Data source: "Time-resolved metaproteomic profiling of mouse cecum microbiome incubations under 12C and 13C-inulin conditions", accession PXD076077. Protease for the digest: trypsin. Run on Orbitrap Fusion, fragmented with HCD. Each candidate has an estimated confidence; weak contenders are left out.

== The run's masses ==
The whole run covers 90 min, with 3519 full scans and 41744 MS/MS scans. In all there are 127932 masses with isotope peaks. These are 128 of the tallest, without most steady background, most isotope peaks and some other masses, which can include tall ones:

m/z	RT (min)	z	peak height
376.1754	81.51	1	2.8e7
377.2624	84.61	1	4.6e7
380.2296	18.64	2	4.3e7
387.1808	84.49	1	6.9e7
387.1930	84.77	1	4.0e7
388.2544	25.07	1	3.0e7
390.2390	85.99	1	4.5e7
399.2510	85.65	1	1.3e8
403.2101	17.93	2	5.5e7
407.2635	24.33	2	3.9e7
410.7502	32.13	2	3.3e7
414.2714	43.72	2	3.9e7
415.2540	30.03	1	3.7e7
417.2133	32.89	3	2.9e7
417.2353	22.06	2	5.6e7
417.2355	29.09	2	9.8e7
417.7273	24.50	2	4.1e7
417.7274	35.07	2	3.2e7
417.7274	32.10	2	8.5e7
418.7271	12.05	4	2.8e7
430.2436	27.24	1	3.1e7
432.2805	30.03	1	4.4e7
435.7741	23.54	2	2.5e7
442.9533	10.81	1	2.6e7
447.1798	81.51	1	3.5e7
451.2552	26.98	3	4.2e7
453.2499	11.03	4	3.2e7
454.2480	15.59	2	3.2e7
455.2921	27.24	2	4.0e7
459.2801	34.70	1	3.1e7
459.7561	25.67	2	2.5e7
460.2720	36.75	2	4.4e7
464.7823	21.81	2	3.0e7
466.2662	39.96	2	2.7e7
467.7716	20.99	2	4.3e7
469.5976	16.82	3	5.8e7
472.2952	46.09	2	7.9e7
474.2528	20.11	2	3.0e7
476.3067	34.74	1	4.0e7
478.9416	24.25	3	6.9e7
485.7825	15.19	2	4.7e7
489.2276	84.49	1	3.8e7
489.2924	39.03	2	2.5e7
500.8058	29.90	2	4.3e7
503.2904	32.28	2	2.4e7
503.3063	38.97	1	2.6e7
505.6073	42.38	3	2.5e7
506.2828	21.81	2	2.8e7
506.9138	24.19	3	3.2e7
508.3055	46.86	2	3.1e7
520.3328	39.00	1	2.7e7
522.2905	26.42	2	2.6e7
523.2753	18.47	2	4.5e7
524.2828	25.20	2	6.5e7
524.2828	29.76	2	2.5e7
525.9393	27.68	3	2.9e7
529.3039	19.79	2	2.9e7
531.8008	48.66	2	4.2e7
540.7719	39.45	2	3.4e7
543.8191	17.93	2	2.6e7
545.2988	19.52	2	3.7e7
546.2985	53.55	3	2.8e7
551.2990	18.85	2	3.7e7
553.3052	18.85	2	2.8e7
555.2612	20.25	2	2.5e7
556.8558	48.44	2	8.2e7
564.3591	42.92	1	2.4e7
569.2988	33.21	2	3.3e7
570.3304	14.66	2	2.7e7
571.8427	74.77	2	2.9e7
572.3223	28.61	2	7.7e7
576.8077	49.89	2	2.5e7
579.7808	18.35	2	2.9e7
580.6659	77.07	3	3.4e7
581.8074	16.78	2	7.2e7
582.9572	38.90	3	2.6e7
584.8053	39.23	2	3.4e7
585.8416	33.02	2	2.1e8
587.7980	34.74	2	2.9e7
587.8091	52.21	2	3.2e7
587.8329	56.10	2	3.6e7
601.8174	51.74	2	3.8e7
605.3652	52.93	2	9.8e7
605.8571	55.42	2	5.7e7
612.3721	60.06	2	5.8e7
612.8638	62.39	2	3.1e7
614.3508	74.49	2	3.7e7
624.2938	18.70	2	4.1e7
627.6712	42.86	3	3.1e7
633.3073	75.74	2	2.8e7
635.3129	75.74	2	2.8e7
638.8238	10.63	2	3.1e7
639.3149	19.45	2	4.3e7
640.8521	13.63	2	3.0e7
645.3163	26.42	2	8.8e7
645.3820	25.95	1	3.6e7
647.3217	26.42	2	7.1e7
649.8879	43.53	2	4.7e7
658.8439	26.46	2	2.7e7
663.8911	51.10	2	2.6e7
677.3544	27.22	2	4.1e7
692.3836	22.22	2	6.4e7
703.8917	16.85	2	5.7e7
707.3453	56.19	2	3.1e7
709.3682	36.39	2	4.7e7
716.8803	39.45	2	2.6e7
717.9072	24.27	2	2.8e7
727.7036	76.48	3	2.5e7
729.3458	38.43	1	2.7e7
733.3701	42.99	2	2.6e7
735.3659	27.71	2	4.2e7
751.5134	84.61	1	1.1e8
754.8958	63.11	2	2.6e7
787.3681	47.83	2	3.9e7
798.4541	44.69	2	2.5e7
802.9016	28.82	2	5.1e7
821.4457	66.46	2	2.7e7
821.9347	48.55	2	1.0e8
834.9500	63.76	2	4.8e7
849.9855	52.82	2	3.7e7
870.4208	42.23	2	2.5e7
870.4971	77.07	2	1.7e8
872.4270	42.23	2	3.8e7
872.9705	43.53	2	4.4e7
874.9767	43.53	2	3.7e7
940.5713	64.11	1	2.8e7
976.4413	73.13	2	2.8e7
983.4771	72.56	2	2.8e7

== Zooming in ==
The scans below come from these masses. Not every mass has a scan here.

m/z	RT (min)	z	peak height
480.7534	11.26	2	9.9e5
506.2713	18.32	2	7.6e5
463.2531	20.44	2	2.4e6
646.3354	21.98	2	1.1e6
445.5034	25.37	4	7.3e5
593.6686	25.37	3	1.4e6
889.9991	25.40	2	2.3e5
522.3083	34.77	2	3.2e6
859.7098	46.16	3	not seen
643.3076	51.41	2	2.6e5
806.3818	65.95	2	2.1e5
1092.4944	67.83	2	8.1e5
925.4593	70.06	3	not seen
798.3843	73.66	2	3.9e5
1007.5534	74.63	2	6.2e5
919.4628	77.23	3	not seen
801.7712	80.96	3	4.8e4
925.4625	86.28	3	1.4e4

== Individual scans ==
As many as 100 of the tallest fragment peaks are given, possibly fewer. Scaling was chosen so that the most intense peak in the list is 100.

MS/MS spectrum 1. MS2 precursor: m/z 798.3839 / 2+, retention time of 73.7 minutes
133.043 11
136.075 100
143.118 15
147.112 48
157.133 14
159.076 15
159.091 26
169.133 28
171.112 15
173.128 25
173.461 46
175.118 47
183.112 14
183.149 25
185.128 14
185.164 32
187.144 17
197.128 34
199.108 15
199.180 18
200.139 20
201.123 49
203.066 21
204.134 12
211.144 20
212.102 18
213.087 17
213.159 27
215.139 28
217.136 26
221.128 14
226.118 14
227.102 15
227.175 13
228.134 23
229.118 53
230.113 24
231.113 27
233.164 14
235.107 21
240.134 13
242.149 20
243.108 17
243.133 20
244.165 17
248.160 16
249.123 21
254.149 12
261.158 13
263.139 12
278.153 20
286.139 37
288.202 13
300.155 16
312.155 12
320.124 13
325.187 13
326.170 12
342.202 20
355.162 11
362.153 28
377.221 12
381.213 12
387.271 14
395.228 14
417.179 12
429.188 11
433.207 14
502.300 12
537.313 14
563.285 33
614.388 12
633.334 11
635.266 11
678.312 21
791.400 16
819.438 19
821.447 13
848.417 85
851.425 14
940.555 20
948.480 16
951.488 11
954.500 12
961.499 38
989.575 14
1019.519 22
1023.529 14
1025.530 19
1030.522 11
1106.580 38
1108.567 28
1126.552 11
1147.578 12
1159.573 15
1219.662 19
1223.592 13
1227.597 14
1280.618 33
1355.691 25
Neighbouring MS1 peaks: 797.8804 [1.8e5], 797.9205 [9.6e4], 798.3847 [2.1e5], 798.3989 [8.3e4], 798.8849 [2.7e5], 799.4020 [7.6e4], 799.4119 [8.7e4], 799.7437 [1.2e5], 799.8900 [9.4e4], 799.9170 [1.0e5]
Best candidate: SDIGDFLGIDGEVMK [high]
Assigned peaks: 147.11: y1 | 203.07: b2 | 278.15: y2 | 355.16: b4-H2O | 377.22: y3 | 563.29: y5 | 635.27: b6 | 678.31: y6 | 791.40: y7 | 848.42: y8 | 961.50: y9 | 1108.57: y10 | 1223.59: y11 | 1280.62: y12

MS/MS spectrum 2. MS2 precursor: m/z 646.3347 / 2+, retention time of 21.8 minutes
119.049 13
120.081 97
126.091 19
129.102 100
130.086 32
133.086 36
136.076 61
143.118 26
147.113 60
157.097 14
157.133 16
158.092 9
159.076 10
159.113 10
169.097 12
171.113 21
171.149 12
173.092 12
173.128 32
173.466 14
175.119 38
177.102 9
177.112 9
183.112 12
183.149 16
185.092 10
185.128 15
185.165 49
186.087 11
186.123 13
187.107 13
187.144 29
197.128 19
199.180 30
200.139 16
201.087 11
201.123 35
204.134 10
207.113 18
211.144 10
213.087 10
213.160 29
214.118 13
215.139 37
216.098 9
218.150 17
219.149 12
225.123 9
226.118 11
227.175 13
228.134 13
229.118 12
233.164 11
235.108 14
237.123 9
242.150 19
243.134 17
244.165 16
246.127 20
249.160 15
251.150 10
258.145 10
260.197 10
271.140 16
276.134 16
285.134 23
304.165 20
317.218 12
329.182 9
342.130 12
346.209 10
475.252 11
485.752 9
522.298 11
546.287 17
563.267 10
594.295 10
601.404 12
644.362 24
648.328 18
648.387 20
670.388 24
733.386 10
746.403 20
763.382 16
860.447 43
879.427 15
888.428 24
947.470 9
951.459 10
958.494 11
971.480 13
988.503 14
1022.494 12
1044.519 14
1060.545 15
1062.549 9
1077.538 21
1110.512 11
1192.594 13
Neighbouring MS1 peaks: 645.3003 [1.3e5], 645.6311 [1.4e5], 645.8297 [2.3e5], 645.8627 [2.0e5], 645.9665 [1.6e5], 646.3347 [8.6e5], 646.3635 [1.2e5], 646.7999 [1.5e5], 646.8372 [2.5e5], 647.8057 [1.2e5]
Best candidate: none found

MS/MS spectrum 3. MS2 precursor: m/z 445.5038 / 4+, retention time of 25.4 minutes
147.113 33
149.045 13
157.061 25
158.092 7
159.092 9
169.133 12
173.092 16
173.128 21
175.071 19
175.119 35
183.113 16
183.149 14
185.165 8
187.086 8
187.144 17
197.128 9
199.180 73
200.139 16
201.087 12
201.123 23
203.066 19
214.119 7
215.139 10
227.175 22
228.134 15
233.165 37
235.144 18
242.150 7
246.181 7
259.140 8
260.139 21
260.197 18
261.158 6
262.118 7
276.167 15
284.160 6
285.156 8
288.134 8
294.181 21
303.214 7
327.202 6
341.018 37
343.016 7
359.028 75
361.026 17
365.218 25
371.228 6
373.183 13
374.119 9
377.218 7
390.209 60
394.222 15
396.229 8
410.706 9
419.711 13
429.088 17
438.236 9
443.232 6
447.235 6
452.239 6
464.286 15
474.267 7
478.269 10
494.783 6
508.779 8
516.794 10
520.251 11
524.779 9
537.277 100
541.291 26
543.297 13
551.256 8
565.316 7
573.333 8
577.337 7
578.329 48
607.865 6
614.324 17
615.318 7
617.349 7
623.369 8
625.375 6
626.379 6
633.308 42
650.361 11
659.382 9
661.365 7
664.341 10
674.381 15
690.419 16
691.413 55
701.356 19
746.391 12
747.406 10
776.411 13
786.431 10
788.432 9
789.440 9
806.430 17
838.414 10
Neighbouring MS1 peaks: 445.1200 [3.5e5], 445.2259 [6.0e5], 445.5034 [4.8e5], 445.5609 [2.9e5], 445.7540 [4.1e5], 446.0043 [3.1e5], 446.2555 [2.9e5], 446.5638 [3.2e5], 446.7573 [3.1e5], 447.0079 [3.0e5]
Best candidate: LIQEHKPVSPLFNTR [high]
Assigned peaks: 158.09: y1-NH3 | 175.12: y1 | 199.18: a2 | 227.18: b2 | 259.14: y2-NH3 | 260.14: y4-H2O^2 | 276.17: y2 | 284.16: internal PVS | 373.18: y3-NH3 | 377.22: b10^3 | 390.21: y3 | 516.79: b9^2 | 520.25: y4-NH3 | 537.28: y4 | 565.32: b10^2 | 650.36: y5 | 747.41: y6

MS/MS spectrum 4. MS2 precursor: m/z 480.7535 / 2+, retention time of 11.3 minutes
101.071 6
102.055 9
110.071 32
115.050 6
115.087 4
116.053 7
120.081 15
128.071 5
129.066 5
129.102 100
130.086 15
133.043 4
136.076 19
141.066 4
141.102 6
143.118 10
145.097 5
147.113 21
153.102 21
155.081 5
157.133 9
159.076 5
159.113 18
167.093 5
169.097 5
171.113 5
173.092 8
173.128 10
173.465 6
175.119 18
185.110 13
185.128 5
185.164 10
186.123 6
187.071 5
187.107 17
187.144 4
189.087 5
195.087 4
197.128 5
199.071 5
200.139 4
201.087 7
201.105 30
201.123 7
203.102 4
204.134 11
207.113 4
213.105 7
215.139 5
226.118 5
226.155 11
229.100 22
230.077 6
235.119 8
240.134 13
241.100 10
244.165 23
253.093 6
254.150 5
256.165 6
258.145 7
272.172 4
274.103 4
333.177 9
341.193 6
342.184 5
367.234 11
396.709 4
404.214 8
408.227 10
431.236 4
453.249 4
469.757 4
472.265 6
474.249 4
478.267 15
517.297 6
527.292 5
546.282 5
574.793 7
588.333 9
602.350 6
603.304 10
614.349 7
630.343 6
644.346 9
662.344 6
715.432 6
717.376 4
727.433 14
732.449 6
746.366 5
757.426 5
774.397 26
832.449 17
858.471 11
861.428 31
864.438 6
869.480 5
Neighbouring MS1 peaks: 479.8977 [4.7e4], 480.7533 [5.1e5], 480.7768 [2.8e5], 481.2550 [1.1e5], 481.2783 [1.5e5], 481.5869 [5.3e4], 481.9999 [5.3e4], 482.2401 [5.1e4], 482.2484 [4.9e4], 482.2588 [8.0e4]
Best candidate: VSGEALAGEK [high]
Assigned peaks: 102.06: imm. E | 129.10: y1-H2O | 130.09: y1-NH3 | 147.11: y1 | 159.11: a2 | 169.10: b2-H2O | 187.11: b2 | 226.12: b3-H2O | 258.15: y2-H2O | 333.18: y3 | 404.21: y4 | 517.30: y5 | 588.33: y6 | 717.38: y7 | 774.40: y8 | 861.43: y9

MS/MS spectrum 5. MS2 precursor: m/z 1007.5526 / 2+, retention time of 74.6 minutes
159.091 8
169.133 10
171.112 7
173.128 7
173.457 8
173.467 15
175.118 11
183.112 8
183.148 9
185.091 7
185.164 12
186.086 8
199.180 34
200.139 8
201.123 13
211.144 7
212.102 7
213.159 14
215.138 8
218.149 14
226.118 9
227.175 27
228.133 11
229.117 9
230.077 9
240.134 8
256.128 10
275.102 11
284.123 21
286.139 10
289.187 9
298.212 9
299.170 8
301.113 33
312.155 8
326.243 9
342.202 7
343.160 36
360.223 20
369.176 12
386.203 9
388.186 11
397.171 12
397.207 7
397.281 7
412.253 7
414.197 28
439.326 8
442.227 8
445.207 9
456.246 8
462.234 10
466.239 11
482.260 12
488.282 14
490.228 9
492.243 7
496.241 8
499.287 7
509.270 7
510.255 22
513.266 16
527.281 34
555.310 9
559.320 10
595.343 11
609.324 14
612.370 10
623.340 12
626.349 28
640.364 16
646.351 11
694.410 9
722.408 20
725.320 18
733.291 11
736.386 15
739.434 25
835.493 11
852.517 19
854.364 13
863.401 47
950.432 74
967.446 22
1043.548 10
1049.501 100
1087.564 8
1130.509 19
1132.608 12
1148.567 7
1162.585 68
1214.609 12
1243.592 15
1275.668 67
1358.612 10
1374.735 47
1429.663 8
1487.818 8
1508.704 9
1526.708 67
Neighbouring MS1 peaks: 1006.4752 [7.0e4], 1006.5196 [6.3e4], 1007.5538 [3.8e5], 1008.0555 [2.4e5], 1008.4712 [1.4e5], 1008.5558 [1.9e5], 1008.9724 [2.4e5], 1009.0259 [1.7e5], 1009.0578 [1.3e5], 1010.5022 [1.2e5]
Best candidate: D[Methyl]APTKLVIANALADIGDFR [very low] / DAPTK[Methyl]LVIANALADIGDFR [very low]
Assigned peaks, taking the likeliest candidate: 175.12: y1 | 286.14: internal DIG | 299.17: internal IAN | 326.24: internal LVI | 397.28: internal LVIA | 499.29: a5 | 509.27: b5-H2O | 510.26: b5-NH3 | 527.28: b5 | 612.37: a6 | 623.34: b6-NH3 | 640.36: b6 | 722.41: b7-NH3 | 739.43: b7 | 835.49: b8-NH3 | 852.52: b8 | 1162.59: y11 | 1275.67: y12 | 1374.74: y13 | 1487.82: y14

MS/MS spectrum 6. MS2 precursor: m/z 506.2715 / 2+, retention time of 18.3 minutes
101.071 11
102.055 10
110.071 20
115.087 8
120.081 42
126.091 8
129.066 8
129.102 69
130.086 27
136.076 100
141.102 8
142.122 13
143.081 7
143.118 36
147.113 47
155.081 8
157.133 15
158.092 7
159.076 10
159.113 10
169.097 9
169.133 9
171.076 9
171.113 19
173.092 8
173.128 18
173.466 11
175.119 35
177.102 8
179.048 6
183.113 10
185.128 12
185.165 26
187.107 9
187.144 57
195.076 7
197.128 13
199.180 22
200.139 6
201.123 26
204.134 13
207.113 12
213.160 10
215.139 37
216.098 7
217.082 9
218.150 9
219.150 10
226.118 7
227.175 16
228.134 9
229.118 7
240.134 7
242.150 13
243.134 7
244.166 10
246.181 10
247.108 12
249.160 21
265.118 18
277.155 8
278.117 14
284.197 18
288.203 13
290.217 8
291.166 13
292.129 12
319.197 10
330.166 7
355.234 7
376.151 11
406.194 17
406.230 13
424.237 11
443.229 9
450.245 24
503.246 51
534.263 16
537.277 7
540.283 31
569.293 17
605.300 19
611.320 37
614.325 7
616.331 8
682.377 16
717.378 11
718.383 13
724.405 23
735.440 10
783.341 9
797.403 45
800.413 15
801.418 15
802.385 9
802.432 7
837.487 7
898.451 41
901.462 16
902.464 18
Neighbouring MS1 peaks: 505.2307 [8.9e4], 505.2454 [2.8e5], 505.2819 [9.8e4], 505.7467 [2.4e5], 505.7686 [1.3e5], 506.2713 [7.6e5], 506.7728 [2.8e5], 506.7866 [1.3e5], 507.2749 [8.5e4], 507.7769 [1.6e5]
Best candidate: ITDLYSTAK [high]
Assigned peaks: 129.10: y1-H2O | 130.09: y1-NH3 | 136.08: imm. Y | 147.11: y1 | 187.14: a2 | 197.13: b2-H2O | 200.14: y2-H2O | 201.12: y2-NH3 | 215.14: b2 | 218.15: y2 | 319.20: y3 | 330.17: b3 | 406.23: y4 | 569.29: y5 | 682.38: y6 | 797.40: y7 | 898.45: y8

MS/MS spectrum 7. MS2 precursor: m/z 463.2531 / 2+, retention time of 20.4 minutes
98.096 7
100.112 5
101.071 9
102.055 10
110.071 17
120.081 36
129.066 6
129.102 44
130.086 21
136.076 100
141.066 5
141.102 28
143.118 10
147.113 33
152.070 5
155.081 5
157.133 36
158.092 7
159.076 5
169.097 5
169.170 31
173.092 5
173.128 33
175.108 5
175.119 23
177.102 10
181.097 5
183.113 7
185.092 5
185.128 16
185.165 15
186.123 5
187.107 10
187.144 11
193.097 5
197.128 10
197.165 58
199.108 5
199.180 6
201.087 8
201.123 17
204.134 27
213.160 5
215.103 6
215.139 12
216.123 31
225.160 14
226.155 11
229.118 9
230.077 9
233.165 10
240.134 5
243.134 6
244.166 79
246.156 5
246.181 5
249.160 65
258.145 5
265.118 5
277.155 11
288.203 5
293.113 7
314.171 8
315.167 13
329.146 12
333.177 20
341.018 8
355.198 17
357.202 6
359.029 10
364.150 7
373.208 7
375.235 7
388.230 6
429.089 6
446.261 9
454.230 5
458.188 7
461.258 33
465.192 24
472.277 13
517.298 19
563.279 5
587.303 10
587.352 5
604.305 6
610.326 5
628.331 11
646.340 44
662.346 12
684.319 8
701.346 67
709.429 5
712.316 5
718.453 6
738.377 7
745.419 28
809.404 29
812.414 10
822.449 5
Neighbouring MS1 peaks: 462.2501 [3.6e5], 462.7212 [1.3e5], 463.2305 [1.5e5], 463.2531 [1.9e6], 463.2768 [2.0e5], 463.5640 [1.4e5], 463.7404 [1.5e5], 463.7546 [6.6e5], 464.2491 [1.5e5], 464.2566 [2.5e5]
Best candidate: APVADVEPK [fairly high]
Assigned peaks: 102.06: imm. E | 129.10: y1-H2O | 130.09: y1-NH3 | 141.10: a2 | 147.11: y1 | 169.10: b2 | 226.16: y2-H2O | 244.17: y2 | 355.20: y3-H2O | 373.21: y3 | 454.23: b5 | 472.28: y4 | 587.30: y5

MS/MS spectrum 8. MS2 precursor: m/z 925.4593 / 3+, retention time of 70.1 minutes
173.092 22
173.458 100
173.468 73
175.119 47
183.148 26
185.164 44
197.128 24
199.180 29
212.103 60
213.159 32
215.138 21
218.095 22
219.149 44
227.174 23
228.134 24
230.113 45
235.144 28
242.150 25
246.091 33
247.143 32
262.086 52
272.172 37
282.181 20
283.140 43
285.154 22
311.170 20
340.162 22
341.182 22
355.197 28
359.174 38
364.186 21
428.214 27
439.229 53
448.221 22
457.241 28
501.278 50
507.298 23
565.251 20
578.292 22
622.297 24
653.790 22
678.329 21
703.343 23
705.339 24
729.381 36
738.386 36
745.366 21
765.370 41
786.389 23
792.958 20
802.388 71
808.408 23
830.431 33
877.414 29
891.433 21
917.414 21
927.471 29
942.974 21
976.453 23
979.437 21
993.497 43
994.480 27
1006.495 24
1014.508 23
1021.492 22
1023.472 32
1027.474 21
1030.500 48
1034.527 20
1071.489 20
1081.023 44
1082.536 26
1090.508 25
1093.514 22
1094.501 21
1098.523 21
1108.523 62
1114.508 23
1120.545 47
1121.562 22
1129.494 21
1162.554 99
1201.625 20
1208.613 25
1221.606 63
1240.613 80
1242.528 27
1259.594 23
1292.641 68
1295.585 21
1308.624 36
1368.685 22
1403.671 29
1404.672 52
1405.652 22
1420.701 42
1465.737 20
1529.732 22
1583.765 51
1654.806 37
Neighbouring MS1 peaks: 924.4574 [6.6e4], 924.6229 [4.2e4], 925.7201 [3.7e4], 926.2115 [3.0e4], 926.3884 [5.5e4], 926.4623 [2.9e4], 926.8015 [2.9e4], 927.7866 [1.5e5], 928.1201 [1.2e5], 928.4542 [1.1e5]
Best candidate: NMITGAAQMDGAILLVSAPDGPM[Oxidation]PQTR as its M+3 isotope [low] / NMITGAAQM[Oxidation]DGAILLVSAPDGPMPQTR as its M+3 isotope [very low]
Assigned peaks, taking the likeliest candidate: 175.12: y1 | 218.10: a2 | 246.09: b2 | 359.17: b3 | 501.28: y4 | 738.39: y7-CH4SO | 745.37: y6 | 802.39: y7 | 917.41: y8 | 927.47: y18^2

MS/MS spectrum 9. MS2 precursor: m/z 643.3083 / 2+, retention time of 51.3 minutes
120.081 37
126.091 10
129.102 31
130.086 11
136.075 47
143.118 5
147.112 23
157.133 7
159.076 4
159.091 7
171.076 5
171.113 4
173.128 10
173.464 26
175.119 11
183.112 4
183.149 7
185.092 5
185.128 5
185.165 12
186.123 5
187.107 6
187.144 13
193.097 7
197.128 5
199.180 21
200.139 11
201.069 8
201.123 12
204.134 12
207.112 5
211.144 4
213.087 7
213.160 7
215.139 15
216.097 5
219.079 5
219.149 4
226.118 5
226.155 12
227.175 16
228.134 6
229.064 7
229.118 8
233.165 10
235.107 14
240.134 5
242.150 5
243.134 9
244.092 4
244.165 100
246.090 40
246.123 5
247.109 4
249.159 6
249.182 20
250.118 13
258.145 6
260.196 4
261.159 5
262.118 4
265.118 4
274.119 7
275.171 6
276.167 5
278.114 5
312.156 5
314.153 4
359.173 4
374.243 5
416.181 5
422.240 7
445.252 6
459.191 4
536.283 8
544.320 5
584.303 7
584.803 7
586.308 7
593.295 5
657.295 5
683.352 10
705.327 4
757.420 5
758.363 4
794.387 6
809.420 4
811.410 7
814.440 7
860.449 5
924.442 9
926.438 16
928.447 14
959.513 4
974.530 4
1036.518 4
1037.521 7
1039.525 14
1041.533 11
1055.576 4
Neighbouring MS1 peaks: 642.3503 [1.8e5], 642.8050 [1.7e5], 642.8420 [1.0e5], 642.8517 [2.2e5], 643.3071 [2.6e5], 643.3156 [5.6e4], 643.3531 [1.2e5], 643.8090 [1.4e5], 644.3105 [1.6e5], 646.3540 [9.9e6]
Best candidate: MNIFDQM[Oxidation]LTR as its M+1 isotope [low]
Assigned peaks: 120.08: imm. F | 175.12: y1 | 229.06: b2-NH3 | 246.09: b2 | 276.17: y2 | 359.17: b3 | 536.28: y4 | 926.44: y7 | 1039.53: y8

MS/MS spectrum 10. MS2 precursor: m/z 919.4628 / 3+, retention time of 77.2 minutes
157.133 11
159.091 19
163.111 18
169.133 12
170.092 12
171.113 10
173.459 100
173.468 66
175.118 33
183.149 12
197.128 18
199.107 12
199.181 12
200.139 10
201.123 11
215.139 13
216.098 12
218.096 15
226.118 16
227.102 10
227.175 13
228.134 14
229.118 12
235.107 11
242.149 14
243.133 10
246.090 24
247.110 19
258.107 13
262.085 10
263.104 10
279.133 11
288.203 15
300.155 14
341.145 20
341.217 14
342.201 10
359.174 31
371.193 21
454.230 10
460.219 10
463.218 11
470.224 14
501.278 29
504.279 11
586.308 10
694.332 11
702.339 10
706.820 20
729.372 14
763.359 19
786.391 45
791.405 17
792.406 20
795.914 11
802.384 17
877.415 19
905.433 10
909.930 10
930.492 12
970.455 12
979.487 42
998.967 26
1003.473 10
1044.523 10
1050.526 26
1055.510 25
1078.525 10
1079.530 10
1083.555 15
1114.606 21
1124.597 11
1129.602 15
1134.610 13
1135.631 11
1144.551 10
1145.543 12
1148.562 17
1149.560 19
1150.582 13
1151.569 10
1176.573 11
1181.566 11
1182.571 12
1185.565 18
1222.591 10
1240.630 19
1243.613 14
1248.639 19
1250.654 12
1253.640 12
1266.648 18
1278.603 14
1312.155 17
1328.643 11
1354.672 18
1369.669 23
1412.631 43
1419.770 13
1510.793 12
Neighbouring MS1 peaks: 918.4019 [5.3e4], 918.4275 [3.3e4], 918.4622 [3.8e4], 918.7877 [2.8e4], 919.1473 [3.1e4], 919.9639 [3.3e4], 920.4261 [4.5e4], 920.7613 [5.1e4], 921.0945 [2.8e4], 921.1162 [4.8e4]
Best candidate: NMITGAAQMDGAILLVSAPDGPMPQTR as its M+1 isotope [low]
Assigned peaks: 175.12: y1 | 218.10: a2 | 246.09: b2 | 359.17: b3 | 460.22: b4 | 501.28: y4 | 729.37: y6 | 786.39: y7 | 1148.56: y23^2 | 1312.16: y26-H2O^2 | 1369.67: b14-H2O

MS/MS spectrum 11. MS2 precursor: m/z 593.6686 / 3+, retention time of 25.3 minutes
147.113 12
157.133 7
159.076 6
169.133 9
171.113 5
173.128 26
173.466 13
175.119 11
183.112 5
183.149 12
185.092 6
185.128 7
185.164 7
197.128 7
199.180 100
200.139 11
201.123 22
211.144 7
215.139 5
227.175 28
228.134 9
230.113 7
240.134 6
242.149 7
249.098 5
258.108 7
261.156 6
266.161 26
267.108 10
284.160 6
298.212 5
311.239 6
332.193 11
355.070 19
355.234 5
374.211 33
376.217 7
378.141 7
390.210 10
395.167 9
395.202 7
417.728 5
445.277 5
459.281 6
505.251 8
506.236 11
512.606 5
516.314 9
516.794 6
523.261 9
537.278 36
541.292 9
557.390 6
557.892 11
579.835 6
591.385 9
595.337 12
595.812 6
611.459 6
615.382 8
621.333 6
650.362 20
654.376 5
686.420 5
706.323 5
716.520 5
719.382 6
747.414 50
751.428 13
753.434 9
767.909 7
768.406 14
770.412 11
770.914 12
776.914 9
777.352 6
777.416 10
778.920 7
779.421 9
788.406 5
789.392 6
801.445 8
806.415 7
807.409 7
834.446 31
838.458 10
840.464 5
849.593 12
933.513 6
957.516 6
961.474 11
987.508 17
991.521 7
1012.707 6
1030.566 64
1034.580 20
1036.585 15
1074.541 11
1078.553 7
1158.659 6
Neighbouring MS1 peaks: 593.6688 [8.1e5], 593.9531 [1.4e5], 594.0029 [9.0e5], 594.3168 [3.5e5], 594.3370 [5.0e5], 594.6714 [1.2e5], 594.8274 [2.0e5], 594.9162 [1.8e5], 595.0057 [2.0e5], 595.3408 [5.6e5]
The same neutral mass as scan 3, in a different charge state and at about the same time. Shared peaks include scan 3's b2, b9^2, y1, y3, y4, y5 and y6.
Best candidate: LIQEHKPVSPLFNTR [high]
Assigned peaks: 175.12: y1 | 199.18: a2 | 227.18: b2 | 284.16: internal PVS | 355.23: b3 | 374.21: y6^2 | 390.21: y3 | 395.17: internal QEH | 395.20: internal EHK | 417.73: y7^2 | 516.79: b9^2 | 523.26: internal QEHK | 537.28: y4 | 579.84: y10^2 | 621.33: b5 | 650.36: y5 | 747.41: y6 | 767.91: y13-H2O^2 | 768.41: y13-NH3^2 | 776.91: y13^2 | 777.42: y13^2 13C | 834.45: y7 | 933.51: y8 | 1030.57: y9 | 1158.66: y10

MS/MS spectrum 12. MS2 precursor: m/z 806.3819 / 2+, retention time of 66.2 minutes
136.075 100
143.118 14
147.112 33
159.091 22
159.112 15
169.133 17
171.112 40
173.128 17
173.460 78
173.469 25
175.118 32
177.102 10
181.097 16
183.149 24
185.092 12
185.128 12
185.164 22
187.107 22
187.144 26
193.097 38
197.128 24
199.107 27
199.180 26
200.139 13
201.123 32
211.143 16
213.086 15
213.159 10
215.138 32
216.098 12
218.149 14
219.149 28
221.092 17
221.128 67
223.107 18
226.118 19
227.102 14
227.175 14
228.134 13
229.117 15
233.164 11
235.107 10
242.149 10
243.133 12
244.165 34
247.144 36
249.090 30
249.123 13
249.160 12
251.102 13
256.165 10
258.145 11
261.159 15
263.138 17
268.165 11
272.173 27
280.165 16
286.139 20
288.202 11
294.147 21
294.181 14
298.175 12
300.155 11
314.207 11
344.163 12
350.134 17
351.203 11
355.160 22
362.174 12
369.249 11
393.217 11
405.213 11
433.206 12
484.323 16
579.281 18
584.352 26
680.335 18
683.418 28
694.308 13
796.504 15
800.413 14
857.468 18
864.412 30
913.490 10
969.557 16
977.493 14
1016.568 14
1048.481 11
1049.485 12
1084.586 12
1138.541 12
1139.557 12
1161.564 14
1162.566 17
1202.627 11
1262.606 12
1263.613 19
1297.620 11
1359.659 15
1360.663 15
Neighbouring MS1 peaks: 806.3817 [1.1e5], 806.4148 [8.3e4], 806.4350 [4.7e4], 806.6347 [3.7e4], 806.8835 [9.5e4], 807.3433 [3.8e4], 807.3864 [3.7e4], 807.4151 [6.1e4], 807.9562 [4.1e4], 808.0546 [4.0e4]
Compared with scan 1, this peptide measures about 16.00 Da heavier. Recurring here: scan 1's y1. Shifted by that mass: scan 1's y2 to 294.15, y3 to 393.22, y5 to 579.28, y6 to 694.31, y8 to 864.41.
Best candidate: SDIGDFLGIDGEVM[Oxidation]K [fairly high]
Assigned peaks: 147.11: y1 | 294.15: y2 | 355.16: b4-H2O | 393.22: y3 | 579.28: y5 | 694.31: y6 | 800.41: y8-CH4SO | 864.41: y8 | 977.49: y9

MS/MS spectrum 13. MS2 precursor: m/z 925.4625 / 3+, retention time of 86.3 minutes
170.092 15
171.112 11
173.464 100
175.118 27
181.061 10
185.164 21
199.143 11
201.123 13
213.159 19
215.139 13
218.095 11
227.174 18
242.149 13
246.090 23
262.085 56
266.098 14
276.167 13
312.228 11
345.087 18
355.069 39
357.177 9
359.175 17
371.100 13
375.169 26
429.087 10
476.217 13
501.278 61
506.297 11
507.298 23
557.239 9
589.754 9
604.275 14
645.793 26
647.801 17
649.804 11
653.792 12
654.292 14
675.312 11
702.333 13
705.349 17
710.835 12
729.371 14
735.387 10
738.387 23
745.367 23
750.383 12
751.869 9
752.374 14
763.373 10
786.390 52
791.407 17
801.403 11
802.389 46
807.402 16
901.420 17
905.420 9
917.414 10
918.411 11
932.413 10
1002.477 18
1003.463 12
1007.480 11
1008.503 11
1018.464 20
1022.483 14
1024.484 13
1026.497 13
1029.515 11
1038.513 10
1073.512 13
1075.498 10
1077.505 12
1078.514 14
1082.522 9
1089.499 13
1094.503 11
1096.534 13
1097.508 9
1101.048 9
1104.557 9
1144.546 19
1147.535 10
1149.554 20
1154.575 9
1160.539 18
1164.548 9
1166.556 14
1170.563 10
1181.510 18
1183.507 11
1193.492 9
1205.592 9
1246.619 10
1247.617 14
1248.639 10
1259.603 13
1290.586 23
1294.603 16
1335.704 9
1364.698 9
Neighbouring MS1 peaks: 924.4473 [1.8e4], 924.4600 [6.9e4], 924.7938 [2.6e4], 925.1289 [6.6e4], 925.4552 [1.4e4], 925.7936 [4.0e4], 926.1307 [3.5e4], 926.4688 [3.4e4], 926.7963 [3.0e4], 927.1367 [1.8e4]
Best candidate: NM[Oxidation]ITGAAQMDGAILLVSAPDGPMPQTR as its M+3 isotope [fairly high]
Assigned peaks: 175.12: y1 | 242.15: internal GAI | 262.09: b2 | 276.17: y2 | 357.18: internal DGAI | 375.17: b3 | 476.22: b4 | 501.28: y4 | 604.28: b6 | 675.31: b7 | 729.37: y6 | 786.39: y7 | 901.42: y8 | 1290.59: b13

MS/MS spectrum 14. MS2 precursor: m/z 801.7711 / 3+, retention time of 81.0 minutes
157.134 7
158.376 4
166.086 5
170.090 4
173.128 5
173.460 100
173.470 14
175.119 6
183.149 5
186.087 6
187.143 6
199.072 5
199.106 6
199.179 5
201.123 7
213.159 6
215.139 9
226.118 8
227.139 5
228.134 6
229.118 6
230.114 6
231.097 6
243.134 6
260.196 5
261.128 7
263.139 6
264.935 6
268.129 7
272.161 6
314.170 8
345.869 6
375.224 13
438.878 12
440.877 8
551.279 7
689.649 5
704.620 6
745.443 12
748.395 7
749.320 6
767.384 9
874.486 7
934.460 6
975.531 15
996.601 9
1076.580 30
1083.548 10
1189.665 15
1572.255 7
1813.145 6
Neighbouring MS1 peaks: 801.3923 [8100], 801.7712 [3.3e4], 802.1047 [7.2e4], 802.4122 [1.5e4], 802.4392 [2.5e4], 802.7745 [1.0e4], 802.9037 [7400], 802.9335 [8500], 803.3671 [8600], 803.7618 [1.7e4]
Best candidate: SALQNASSVAATILTTESLVADIK [fairly high]
Assigned peaks: 260.20: y2 | 272.16: b3 | 375.22: y3 | 745.44: y7 | 874.49: y8 | 975.53: y9 | 1076.58: y10 | 1083.55: b12-H2O | 1189.67: y11

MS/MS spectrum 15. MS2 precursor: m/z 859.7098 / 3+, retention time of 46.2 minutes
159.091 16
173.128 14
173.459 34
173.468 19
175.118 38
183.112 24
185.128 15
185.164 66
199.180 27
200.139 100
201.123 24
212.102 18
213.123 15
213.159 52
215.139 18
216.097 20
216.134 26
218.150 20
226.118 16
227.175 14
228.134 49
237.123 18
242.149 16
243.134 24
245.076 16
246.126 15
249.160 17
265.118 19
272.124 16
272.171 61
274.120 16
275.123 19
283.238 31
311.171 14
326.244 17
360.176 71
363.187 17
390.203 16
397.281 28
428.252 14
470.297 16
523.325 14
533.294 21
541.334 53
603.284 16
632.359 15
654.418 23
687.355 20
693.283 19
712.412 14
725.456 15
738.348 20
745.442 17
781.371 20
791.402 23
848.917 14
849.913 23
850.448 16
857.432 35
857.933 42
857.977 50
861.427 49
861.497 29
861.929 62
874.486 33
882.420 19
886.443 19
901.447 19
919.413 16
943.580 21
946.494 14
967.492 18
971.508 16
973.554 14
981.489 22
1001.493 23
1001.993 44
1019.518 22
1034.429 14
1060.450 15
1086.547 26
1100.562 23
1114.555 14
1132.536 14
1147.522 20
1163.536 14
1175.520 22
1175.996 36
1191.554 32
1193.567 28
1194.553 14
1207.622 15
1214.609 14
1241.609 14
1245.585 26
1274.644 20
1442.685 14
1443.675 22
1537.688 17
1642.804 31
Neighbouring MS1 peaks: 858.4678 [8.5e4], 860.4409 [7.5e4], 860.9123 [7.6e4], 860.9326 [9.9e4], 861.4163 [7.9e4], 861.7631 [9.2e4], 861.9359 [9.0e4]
Best candidate: not identified

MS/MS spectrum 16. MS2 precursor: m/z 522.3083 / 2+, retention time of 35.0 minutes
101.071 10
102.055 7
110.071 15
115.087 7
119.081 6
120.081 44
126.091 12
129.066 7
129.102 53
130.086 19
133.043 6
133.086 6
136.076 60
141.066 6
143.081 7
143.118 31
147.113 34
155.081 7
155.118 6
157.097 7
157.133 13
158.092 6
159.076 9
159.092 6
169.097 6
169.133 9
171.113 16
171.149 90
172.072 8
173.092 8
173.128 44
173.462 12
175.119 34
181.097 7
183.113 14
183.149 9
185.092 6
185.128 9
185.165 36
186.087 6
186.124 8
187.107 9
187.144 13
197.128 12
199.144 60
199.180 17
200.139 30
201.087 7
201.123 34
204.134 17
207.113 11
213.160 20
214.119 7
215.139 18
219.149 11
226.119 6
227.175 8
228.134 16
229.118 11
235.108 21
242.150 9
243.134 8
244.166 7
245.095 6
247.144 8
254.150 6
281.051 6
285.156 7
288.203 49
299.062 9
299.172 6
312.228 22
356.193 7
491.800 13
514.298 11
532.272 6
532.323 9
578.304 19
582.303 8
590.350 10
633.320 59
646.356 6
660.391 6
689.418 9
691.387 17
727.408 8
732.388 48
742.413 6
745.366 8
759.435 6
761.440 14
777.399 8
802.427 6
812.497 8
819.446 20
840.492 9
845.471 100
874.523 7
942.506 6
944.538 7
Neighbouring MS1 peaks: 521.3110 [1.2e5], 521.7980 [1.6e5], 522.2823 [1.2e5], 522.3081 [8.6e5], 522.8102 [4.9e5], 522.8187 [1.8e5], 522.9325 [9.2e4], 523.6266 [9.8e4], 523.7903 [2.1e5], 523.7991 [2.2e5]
Best candidate: VVLVTEDIR [high]
Assigned peaks: 102.06: imm. E | 158.09: y1-NH3 | 171.15: a2 | 175.12: y1 | 199.14: b2 | 288.20: y2 | 312.23: b3 | 532.27: y4 | 633.32: y5 | 732.39: y6 | 845.47: y7 | 944.54: y8

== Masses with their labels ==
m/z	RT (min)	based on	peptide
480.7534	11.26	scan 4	VSGEALAGEK
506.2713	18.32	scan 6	ITDLYSTAK
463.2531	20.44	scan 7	APVADVEPK
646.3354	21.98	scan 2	unknown
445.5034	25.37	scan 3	LIQEHKPVSPLFNTR
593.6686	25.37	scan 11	LIQEHKPVSPLFNTR
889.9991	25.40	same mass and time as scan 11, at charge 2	LIQEHKPVSPLFNTR
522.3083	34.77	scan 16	VVLVTEDIR
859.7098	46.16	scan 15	unknown
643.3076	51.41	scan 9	MNIFDQM[Oxidation]LTR as its M+1 isotope (uncertain)
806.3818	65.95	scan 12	SDIGDFLGIDGEVM[Oxidation]K
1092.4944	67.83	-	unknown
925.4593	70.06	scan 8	NMITGAAQMDGAILLVSAPDGPM[Oxidation]PQTR as its M+3 isotope (only a guess)
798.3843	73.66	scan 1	SDIGDFLGIDGEVMK
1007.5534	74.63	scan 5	D[Methyl]APTKLVIANALADIGDFR (only a guess)
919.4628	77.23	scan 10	NMITGAAQMDGAILLVSAPDGPMPQTR as its M+1 isotope (uncertain)
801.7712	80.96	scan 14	SALQNASSVAATILTTESLVADIK
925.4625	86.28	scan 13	NM[Oxidation]ITGAAQMDGAILLVSAPDGPMPQTR as its M+3 isotope